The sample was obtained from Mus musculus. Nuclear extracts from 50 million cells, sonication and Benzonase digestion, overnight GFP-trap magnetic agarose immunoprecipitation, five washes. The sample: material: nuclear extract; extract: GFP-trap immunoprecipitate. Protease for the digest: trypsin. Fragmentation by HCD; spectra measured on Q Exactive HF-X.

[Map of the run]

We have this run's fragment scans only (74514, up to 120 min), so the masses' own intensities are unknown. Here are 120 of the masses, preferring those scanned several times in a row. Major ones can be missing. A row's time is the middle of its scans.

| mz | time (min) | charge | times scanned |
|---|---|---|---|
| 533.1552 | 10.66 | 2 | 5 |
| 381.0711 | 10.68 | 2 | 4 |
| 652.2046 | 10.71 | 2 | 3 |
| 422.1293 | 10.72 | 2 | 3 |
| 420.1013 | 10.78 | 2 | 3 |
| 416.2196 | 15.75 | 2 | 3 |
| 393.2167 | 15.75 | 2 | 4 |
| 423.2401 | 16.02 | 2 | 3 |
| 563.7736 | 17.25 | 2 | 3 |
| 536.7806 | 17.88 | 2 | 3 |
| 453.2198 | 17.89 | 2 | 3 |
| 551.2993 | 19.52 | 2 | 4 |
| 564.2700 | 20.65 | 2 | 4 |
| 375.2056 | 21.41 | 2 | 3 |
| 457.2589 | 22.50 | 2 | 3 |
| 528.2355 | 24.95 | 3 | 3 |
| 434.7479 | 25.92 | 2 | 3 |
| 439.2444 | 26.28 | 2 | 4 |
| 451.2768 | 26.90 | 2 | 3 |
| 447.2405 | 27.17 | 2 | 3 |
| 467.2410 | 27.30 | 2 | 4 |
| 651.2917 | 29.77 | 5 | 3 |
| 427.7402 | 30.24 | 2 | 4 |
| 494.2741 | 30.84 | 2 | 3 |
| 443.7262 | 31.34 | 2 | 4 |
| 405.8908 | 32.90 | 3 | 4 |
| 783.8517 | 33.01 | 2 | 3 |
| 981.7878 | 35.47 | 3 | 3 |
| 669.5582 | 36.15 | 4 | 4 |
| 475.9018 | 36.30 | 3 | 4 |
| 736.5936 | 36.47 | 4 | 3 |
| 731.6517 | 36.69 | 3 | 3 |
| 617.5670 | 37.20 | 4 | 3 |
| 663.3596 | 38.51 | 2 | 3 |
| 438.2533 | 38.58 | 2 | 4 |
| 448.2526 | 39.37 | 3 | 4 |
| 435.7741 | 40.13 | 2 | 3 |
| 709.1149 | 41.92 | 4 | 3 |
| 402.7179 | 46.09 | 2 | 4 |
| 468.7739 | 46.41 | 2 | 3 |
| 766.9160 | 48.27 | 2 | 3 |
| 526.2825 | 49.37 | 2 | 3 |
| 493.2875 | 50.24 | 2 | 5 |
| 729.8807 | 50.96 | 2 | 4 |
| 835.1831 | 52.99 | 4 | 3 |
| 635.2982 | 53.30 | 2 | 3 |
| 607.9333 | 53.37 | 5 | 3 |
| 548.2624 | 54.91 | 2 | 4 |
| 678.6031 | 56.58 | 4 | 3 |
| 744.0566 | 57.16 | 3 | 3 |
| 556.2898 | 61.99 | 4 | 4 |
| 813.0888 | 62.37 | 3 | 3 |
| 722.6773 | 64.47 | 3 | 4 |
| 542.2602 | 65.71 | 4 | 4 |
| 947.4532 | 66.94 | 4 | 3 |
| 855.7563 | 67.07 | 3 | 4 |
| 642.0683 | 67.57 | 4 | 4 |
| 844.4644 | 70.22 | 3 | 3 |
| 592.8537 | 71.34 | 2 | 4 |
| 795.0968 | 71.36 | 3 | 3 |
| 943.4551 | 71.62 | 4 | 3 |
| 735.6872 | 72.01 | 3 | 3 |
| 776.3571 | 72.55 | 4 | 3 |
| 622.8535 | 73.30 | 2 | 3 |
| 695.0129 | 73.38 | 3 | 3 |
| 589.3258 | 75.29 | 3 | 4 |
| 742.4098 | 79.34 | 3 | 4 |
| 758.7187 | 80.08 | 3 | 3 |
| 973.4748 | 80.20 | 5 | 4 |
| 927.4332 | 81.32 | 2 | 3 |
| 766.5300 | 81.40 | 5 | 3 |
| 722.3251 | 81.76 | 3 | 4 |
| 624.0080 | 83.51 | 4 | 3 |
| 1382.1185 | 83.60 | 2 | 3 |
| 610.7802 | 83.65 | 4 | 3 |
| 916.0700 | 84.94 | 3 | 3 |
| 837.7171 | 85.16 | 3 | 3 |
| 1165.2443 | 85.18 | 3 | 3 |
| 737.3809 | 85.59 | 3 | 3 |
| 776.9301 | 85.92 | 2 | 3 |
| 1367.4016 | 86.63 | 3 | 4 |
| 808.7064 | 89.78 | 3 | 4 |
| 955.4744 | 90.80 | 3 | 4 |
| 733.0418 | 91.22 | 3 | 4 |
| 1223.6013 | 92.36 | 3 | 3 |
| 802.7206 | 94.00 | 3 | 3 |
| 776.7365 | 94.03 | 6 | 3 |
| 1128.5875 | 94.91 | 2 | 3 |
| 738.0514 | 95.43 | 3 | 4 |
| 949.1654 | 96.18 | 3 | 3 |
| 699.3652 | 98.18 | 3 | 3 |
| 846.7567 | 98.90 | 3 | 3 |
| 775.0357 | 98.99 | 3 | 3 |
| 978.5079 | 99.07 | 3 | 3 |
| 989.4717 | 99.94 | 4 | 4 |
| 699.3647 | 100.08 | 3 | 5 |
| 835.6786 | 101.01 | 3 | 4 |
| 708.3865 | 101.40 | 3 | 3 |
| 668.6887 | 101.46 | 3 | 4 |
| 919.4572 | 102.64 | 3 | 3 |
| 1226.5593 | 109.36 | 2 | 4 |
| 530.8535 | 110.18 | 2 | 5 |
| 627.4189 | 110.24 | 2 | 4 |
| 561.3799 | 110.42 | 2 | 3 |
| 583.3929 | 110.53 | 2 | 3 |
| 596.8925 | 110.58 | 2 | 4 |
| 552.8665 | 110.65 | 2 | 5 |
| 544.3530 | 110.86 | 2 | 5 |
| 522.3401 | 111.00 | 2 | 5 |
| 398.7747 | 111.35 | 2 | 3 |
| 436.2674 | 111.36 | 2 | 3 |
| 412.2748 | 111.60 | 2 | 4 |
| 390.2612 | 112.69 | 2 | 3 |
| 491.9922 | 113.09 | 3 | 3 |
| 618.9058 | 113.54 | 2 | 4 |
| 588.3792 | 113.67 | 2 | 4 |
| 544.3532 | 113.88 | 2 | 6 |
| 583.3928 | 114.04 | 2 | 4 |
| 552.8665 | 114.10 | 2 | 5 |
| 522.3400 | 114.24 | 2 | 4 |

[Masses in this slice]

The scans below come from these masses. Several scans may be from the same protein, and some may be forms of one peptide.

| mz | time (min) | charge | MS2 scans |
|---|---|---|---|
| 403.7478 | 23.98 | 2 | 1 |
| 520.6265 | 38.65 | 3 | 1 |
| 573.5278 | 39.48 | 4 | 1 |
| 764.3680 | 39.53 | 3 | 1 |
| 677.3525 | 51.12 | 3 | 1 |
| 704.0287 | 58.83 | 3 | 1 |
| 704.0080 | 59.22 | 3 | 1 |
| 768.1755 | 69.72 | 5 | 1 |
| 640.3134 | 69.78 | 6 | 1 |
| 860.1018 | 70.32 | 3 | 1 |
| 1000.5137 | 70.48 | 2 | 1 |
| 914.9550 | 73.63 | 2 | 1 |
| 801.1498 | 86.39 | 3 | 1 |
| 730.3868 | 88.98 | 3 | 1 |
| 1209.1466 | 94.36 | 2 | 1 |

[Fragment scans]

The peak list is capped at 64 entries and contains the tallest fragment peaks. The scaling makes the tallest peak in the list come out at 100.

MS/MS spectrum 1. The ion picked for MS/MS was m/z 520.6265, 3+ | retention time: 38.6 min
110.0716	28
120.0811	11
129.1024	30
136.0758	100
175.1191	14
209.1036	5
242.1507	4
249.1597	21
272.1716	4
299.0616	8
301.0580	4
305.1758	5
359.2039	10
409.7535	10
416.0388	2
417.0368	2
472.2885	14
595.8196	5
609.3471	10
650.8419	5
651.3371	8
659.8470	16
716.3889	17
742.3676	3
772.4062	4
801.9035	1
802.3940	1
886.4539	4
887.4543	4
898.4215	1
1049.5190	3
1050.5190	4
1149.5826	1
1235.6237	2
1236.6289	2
Putative IDs:
- KIQEQDIINFRR (good, 90%)
From: E3 ubiquitin-protein ligase Topors (Topors, Q80Z37)
Assignments: 716.3889 = y11^2; 659.8470 = y10^2; 175.1191 = y1; 120.0811 = imm. F; 409.7535 = y6^2; 651.3371 = y10-NH3^2; 595.8196 = y9^2; 650.8419 = y10-H2O^2; 742.3676 = b6

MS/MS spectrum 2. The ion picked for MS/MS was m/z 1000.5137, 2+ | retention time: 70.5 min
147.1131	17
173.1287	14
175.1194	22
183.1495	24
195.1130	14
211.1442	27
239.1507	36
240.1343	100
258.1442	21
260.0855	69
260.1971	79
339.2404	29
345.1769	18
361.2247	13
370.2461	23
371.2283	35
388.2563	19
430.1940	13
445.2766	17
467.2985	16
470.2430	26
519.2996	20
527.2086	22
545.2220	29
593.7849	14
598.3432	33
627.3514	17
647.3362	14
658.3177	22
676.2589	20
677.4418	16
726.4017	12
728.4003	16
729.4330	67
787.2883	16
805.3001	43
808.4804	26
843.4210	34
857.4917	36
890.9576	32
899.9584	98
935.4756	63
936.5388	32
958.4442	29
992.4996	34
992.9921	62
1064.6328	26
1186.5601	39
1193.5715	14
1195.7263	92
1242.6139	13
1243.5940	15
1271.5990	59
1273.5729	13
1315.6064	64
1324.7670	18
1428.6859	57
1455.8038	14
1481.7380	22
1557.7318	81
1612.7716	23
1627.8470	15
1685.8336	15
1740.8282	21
Putative IDs:
- SGDLGDMEPLKGAPLMQKI (firm, 99%)
From: Catenin delta-1 (Ctnnd1, P30999)
Assignments: 1195.7263 = y11; 260.1971 = y2; 260.0855 = b3; 729.4330 = y6; 1271.5990 = b13; 805.3001 = b8; 857.4917 = y8; 371.2283 = y3-NH3; 545.2220 = b6; 339.2404 = int PLK; 470.2430 = int PLMQ; 370.2461 = y3-H2O; 1612.7716 = b16; 1481.7380 = b15; 527.2086 = b6-H2O; 1740.8282 = b17; 519.2996 = y4; 676.2589 = b7; 388.2563 = y3; 1324.7670 = y12; 728.4003 = y13^2; 467.2985 = int PLKGA; 787.2883 = b8-H2O; 1243.5940 = a13; 1627.8470 = y15; 1455.8038 = y13; 430.1940 = b5

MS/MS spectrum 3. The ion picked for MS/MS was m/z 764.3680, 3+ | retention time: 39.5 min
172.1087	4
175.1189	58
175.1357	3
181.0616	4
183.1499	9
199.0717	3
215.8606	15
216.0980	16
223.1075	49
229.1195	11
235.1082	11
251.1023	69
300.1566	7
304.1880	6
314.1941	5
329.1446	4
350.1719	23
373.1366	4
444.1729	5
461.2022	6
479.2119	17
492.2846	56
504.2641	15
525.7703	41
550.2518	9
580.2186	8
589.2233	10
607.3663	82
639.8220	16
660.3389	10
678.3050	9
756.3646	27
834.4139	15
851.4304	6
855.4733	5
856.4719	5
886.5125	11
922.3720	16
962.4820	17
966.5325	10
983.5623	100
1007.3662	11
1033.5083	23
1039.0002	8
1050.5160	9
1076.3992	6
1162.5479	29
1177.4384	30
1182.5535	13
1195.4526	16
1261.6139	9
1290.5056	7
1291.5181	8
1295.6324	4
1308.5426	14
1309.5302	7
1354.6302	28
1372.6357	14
Putative IDs:
- SQSSHSYDDSTLPLIDRNQK (good, 90%)
From: Catenin delta-1 (Ctnnd1, P30999)
Assignments: 983.5623 = y8; 492.2846 = y8^2; 1177.4384 = b11-H2O; 1195.4526 = b11; 216.0980 = b2; 1308.5426 = b12; 886.5125 = y7; 1007.3662 = b9; 966.5325 = y8-NH3; 589.2233 = b11-H2O^2; 660.3389 = y5; 1291.5181 = b12-NH3; 1290.5056 = b12-H2O; 1076.3992 = b10-H2O; 373.1366 = b4-NH3; 199.0717 = b2-NH3
Looks chimeric with: SYVEAQEDYLRR/2 at m/z 764.87, with 175.1189 = y1; 251.1023 = b2; 350.1719 = b3; 479.2119 = b4; 550.2518 = b5; 607.3663 = y4; 678.3050 = b6; 1354.6302 = b11

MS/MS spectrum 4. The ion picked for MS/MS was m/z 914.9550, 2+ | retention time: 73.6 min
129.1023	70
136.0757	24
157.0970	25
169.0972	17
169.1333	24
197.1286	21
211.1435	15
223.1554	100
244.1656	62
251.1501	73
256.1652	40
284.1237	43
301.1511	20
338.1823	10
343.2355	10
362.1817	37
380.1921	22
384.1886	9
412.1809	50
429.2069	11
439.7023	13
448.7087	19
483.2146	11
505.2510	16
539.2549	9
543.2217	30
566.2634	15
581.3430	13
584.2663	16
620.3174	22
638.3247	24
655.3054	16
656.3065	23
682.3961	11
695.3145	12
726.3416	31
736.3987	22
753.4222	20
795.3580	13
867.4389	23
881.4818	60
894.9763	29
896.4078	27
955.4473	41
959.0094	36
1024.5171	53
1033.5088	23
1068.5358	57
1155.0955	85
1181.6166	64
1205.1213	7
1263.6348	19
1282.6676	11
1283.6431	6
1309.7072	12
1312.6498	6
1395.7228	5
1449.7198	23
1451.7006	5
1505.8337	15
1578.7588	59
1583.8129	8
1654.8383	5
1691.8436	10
Putative IDs:
- HIEWESVLTNTAGCLR (good, 90%)
From: Catenin delta-1 (Ctnnd1, P30999)
Assignments: 223.1554 = a2; 251.1501 = b2; 1578.7588 = y14; 362.1817 = b3-H2O; 1449.7198 = y13; 380.1921 = b3; 620.3174 = y6; 1263.6348 = y12; 695.3145 = b5; 1691.8436 = y15

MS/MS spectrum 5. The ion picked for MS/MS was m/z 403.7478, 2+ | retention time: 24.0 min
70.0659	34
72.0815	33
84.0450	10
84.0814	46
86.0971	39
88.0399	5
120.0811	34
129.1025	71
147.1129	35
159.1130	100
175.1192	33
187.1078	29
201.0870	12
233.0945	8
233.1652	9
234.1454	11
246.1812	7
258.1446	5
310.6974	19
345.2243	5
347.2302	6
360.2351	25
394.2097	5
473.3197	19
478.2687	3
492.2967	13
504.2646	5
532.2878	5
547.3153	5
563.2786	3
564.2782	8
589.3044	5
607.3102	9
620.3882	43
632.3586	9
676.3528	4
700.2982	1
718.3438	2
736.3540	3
Putative IDs:
- SVFIGRK (good, 90%)
From: Germinal-center associated nuclear protein (Mcm3ap, Q9WUU9)
Assignments: 159.1130 = a2; 129.1025 = y1-H2O; 84.0814 = imm. K-NH3; 620.3882 = y5; 86.0971 = imm. L/I; 147.1129 = y1; 120.0811 = imm. F; 72.0815 = imm. V; 187.1078 = b2; 360.2351 = y3; 310.6974 = y5^2; 473.3197 = y4

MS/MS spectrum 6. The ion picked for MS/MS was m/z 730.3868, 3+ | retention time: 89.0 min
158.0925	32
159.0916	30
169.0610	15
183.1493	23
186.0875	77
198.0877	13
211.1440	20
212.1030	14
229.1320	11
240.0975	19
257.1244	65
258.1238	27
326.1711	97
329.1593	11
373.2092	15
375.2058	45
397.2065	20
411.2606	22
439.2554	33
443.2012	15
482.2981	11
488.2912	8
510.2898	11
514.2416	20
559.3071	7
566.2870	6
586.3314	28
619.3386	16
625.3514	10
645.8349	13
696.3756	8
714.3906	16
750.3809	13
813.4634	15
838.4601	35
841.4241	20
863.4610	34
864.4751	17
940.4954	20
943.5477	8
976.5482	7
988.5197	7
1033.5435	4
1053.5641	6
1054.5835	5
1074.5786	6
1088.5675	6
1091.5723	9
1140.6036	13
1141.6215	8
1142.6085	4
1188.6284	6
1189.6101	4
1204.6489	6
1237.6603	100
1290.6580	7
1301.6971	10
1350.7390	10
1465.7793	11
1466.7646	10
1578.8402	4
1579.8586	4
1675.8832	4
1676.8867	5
Putative IDs:
- NAAWAPLDLPSIVSEHLPMK (firm, 99%)
From: Germinal-center associated nuclear protein (Mcm3ap, Q9WUU9)
Assignments: 1237.6603 = y11; 326.1711 = int PLD; 186.0875 = b2; 257.1244 = b3; 375.2058 = y3; 838.4601 = y15^2; 439.2554 = int PLDL; 158.0925 = a2; 159.0916 = imm. W; 258.1238 = int AW; 183.1493 = int PL-CO; 411.2606 = int LPSI; 940.4954 = y8; 514.2416 = b5; 397.2065 = int APLD; 841.4241 = y7; 211.1440 = int PL; 240.0975 = b3-NH3; 619.3386 = y11^2; 169.0610 = b2-NH3; 443.2012 = b4; 1140.6036 = y10; 329.1593 = int AAW; 229.1320 = a3; 1465.7793 = y13; 1350.7390 = y12; 625.3514 = y5; 488.2912 = y4; 1053.5641 = y9; 1676.8867 = y15 iso1; 1578.8402 = y14; 1675.8832 = y15

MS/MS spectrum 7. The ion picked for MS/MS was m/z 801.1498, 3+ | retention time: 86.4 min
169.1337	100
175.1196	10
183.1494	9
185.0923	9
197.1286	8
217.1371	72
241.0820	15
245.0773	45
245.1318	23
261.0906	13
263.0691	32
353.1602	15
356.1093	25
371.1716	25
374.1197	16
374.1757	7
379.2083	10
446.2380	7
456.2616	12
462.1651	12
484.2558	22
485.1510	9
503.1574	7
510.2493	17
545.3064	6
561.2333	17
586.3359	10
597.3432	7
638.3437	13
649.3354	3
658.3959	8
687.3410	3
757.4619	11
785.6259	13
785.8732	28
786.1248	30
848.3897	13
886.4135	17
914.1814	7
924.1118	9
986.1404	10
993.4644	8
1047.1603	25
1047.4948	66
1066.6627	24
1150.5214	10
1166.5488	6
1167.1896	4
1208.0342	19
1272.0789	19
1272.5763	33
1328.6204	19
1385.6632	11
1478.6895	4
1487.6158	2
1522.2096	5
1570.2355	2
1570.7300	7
Putative IDs:
- QLLQAKPFQPALPLVVLVPSSR (good, 90%)
From: Germinal-center associated nuclear protein (Mcm3ap, Q9WUU9)
Assignments: 1066.6627 = y10; 757.4619 = y7; 175.1196 = y1; 658.3959 = y6; 446.2380 = y4; 545.3064 = y5

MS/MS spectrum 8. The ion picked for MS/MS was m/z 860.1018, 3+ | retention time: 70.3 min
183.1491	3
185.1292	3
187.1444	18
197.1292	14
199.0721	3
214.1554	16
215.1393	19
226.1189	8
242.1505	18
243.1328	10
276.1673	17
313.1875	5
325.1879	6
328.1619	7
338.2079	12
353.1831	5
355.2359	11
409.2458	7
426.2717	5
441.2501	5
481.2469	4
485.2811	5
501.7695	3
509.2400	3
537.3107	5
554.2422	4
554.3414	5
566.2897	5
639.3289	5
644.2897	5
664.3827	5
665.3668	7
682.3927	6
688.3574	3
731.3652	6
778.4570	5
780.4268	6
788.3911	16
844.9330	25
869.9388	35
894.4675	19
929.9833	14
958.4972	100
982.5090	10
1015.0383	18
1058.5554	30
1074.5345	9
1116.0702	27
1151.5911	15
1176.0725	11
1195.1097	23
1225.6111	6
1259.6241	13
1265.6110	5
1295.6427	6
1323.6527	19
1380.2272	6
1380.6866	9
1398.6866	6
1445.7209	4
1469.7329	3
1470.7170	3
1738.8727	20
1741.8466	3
Putative IDs:
- ELASNGPAVPATASSEIMASAAKEFK at M+1 (good, 90%)
From: E3 ubiquitin-protein ligase Topors (Topors, Q80Z37)
Assignments: 869.9388 = y17^2; 1738.8727 = y17; 215.1393 = a2; 276.1673 = y4^2; 982.5090 = y9; 243.1328 = b2; 1380.6866 = y13-H2O; 1398.6866 = y13; 780.4268 = y7; 1469.7329 = y14

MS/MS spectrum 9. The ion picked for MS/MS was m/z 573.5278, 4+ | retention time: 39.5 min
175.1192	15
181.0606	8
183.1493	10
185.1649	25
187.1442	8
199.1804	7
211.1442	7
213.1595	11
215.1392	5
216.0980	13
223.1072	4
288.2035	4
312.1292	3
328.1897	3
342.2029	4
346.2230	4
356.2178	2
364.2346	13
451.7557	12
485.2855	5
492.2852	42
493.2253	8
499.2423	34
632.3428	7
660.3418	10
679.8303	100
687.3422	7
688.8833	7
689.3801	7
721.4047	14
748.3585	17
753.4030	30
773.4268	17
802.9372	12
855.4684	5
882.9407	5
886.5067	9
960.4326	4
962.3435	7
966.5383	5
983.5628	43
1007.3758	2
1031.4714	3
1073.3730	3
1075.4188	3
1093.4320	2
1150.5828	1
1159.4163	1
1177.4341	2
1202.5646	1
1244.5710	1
Same neutral mass as scan 3, in a different charge state and at about the same time. The peaks in common include scan 3's b2, b9, y5, y7, y8 and y8^2.
Putative IDs:
- SQSSHSYDDSTLPLIDRNQK (good, 90%)
From: Catenin delta-1 (Ctnnd1, P30999)
Assignments: 983.5628 = y8; 492.2852 = y8^2; 773.4268 = y6; 216.0980 = b2; 660.3418 = y5; 886.5067 = y7; 966.5383 = y8-NH3; 882.9407 = y15^2; 342.2029 = int LID; 312.1292 = int SSH; 1177.4341 = b11-H2O; 1007.3758 = b9

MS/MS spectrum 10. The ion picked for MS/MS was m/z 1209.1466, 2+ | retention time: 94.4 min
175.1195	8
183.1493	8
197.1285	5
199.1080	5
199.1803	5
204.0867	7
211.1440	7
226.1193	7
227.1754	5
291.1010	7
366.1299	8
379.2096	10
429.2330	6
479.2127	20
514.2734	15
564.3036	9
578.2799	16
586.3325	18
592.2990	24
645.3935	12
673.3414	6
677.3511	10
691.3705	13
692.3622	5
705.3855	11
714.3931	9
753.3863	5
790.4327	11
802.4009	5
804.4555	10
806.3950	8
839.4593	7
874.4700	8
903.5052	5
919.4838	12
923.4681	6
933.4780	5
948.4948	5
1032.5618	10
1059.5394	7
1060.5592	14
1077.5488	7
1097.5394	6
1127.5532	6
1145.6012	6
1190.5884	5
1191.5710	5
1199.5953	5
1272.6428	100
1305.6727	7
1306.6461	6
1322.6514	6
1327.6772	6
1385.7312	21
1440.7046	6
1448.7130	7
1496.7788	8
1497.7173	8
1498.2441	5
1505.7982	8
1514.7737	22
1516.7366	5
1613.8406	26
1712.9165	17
Putative IDs:
- LISDYIVVEIPDSVNDLQGTVK (firm, 99%)
From: Germinal-center associated nuclear protein (Mcm3ap, Q9WUU9)
Assignments: 1272.6428 = y12; 1613.8406 = y15; 592.2990 = b5; 1514.7737 = y14; 1385.7312 = y13; 479.2127 = int ISDY; 1712.9165 = y16; 1060.5592 = y10; 645.3935 = y6; 705.3855 = b6; 1032.5618 = b9; 804.4555 = b7; 564.3036 = a5; 183.1493 = int IP-CO; 874.4700 = y8; 366.1299 = int SDY; 211.1440 = int IP; 429.2330 = b4; 199.1803 = a2; 227.1754 = b2

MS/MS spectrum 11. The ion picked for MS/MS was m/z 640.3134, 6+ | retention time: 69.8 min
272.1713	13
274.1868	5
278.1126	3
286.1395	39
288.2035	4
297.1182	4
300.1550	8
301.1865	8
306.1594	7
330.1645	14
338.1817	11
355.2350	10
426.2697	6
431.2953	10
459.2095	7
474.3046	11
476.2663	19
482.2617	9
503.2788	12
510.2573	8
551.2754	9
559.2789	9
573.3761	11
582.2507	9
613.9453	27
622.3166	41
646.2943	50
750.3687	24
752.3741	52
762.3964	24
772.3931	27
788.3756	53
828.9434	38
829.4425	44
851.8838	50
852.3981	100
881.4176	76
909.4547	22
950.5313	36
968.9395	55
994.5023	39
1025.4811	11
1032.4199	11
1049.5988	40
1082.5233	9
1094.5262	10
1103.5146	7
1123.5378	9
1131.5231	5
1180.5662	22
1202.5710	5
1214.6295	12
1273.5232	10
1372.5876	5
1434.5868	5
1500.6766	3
Putative IDs:
- MEIVDHALHALTDEVIIPHSGWEREPNEDCKPR (good, 90%)
From: Catenin delta-1 (Ctnnd1, P30999)
Assignments: 968.9395 = y16^2; 788.3756 = b14^2; 646.2943 = y16^3; 851.8838 = y14^2; 613.9453 = y15^3; 909.4547 = b8; 330.1645 = int LTD; 272.1713 = y2; 503.2788 = y4; 1025.4811 = y17^2; 559.2789 = b10^2; 459.2095 = int LTDE

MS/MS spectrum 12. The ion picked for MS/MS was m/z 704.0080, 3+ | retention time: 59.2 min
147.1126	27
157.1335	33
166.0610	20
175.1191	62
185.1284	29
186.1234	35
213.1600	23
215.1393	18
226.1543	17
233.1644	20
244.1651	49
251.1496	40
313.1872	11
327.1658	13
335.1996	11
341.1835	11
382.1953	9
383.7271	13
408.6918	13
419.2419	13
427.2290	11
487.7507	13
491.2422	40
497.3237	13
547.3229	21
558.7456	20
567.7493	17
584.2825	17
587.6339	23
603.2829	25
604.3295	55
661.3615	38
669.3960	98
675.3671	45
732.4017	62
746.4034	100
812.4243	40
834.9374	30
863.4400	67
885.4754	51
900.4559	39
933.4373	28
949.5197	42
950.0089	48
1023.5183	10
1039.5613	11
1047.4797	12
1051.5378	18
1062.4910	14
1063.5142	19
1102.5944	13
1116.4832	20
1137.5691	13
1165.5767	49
Putative IDs:
- VRVS(+79.97)PQDANSLMANGTLTR (fair, 75%)
From: Catenin delta-1 (Ctnnd1, P30999), if the peptide is right
Assignments: 863.4400 = y8; 175.1191 = y1; 732.4017 = y7; 661.3615 = y6; 186.1234 = y3-H2O^2; 933.4373 = b8; 547.3229 = y5; 1116.4832 = b10-H2O; 558.7456 = b10-H2O^2; 567.7493 = b10^2; 1047.4797 = b9

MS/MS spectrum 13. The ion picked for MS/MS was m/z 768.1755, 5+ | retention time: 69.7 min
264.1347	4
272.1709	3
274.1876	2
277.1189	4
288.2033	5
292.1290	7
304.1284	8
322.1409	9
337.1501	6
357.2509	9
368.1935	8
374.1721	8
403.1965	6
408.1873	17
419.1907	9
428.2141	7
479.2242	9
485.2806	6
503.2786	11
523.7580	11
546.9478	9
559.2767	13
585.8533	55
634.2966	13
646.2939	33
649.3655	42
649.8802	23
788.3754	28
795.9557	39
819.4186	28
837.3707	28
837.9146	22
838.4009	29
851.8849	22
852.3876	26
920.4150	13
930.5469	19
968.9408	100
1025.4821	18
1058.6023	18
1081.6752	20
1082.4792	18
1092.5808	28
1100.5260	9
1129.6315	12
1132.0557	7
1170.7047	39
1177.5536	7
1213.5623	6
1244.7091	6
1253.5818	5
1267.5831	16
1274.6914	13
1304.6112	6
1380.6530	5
The same neutral mass as scan 11, at another charge and at about the same time. Shared peaks include that scan's b10^2, b14^2, y2, y4, y14^2, y16^2, y16^3 and y17^2.
Putative IDs:
- MEIVDHALHALTDEVIIPHSGWEREPNEDCKPR (good, 90%)
From: Catenin delta-1 (Ctnnd1, P30999)
Assignments: 968.9408 = y16^2; 646.2939 = y16^3; 788.3754 = b14^2; 852.3876 = y14^2 iso1; 851.8849 = y14^2; 837.9146 = b15^2; 1025.4821 = y17^2; 559.2767 = b10^2; 920.4150 = y15^2; 523.7580 = b9^2; 503.2786 = y4; 374.1721 = b3; 1253.5818 = y21^2; 272.1709 = y2

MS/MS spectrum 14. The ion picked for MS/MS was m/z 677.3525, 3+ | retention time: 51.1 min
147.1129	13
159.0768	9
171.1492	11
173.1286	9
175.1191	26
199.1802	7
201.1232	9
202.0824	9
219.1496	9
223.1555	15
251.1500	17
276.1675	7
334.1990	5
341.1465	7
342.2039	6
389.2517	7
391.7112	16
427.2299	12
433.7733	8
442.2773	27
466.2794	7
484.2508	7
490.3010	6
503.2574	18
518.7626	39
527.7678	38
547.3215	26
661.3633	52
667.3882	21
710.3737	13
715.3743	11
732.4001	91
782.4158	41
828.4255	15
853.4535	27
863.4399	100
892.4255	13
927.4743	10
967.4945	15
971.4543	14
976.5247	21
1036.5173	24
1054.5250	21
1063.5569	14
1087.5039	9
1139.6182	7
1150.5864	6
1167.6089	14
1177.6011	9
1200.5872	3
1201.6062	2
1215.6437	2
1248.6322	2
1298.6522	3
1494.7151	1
Putative IDs:
- VRVSPQDANSLMANGTLTR (firm, 99%)
From: Catenin delta-1 (Ctnnd1, P30999)
Assignments: 863.4399 = y8; 732.4001 = y7; 661.3633 = y6; 782.4158 = b7; 518.7626 = b10-H2O^2; 527.7678 = b10^2; 853.4535 = b8; 442.2773 = b4; 547.3215 = y5; 175.1191 = y1; 1036.5173 = b10-H2O; 1054.5250 = b10; 667.3882 = b6; 976.5247 = y9; 391.7112 = b7^2; 967.4945 = b9; 1063.5569 = y10; 1167.6089 = b11; 427.2299 = b8^2; 715.3743 = y7-NH3; 1177.6011 = y11; 159.0768 = int GT; 173.1286 = int SL-CO; 201.1232 = int SL; 202.0824 = int NS; 341.1465 = int PQD; 389.2517 = y3; 484.2508 = b9^2; 276.1675 = y2; 1139.6182 = a11; 490.3010 = y4; 1150.5864 = b11-NH3; 334.1990 = b6^2; 1298.6522 = b12; 1248.6322 = y12

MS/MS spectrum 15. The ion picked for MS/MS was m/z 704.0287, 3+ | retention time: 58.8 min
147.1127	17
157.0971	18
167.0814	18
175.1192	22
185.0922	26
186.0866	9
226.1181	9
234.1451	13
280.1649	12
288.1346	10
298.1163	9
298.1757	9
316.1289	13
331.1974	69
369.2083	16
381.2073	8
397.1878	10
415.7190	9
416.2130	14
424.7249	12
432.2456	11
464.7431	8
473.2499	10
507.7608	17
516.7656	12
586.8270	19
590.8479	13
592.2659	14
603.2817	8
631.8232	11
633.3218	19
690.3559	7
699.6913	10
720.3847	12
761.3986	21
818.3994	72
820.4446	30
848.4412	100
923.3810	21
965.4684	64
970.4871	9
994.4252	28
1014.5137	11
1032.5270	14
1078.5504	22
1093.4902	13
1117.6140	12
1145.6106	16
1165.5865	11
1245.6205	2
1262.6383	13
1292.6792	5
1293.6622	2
Putative IDs:
- SPFR(+28.03)FGQPSLFGQNSTPSK (good, 85%)
From: Germinal-center associated nuclear protein (Mcm3ap, Q9WUU9)
Assignments: 848.4412 = b7; 818.3994 = y8; 331.1974 = y3; 965.4684 = y9; 820.4446 = a7; 185.0922 = b2; 1078.5504 = y10; 633.3218 = y6; 157.0971 = a2; 167.0814 = b2-H2O; 147.1127 = y1; 507.7608 = b9-H2O^2; 1145.6106 = b10; 416.2130 = b7-NH3^2; 1032.5270 = b9; 1262.6383 = y12; 234.1451 = y2; 424.7249 = b7^2; 1117.6140 = a10; 720.3847 = b6; 280.1649 = int PSL-H2O; 516.7656 = b9^2; 631.8232 = y12^2; 1014.5137 = b9-H2O; 1165.5865 = y11; 432.2456 = y4; 473.2499 = b8^2; 298.1757 = int PSL; 226.1181 = int QP; 415.7190 = b7-H2O^2; 186.0866 = int GQ; 1292.6792 = b11; 1245.6205 = y12-NH3

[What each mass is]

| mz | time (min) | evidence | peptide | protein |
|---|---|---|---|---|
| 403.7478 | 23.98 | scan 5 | SVFIGRK | Mcm3ap |
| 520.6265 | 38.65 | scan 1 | KIQEQDIINFRR | Topors |
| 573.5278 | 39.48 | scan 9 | SQSSHSYDDSTLPLIDRNQK | Ctnnd1 |
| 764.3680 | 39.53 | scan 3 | SQSSHSYDDSTLPLIDRNQK | Ctnnd1 |
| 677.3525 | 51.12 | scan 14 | VRVSPQDANSLMANGTLTR | Ctnnd1 |
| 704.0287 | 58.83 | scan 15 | SPFR(+28.03)FGQPSLFGQNSTPSK | Mcm3ap |
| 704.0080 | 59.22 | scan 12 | VRVS(+79.97)PQDANSLMANGTLTR (uncertain) | Ctnnd1, if the peptide is right |
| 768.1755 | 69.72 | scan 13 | MEIVDHALHALTDEVIIPHSGWEREPNEDCKPR | Ctnnd1 |
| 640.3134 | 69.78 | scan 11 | MEIVDHALHALTDEVIIPHSGWEREPNEDCKPR | Ctnnd1 |
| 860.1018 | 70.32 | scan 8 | ELASNGPAVPATASSEIMASAAKEFK at M+1 | Topors |
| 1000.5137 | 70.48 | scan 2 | SGDLGDMEPLKGAPLMQKI | Ctnnd1 |
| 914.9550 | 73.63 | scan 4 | HIEWESVLTNTAGCLR | Ctnnd1 |
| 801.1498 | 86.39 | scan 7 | QLLQAKPFQPALPLVVLVPSSR | Mcm3ap |
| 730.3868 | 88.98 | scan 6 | NAAWAPLDLPSIVSEHLPMK | Mcm3ap |
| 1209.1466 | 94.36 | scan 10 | LISDYIVVEIPDSVNDLQGTVK | Mcm3ap |

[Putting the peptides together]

- Scans 1 and 8: 2 peptides of E3 ubiquitin-protein ligase Topors (Topors, Q80Z37). These scans cover residues 52-77 and 251-262 of its 1033 residues.
- Scans 2, 3, 4, 9, 11, 13 and 14: 5 peptides of Catenin delta-1 (Ctnnd1, P30999). These scans cover residues 44-62, 487-535, 859-878 and 920-938 of its 938 residues. Scan 12 may belong here too.
- Scans 5, 6, 7, 10 and 15: 5 peptides of Germinal-center associated nuclear protein (Mcm3ap, Q9WUU9). These scans cover residues 29-47, 944-950, 1327-1346, 1477-1498 and 1520-1541 of its 1971 residues.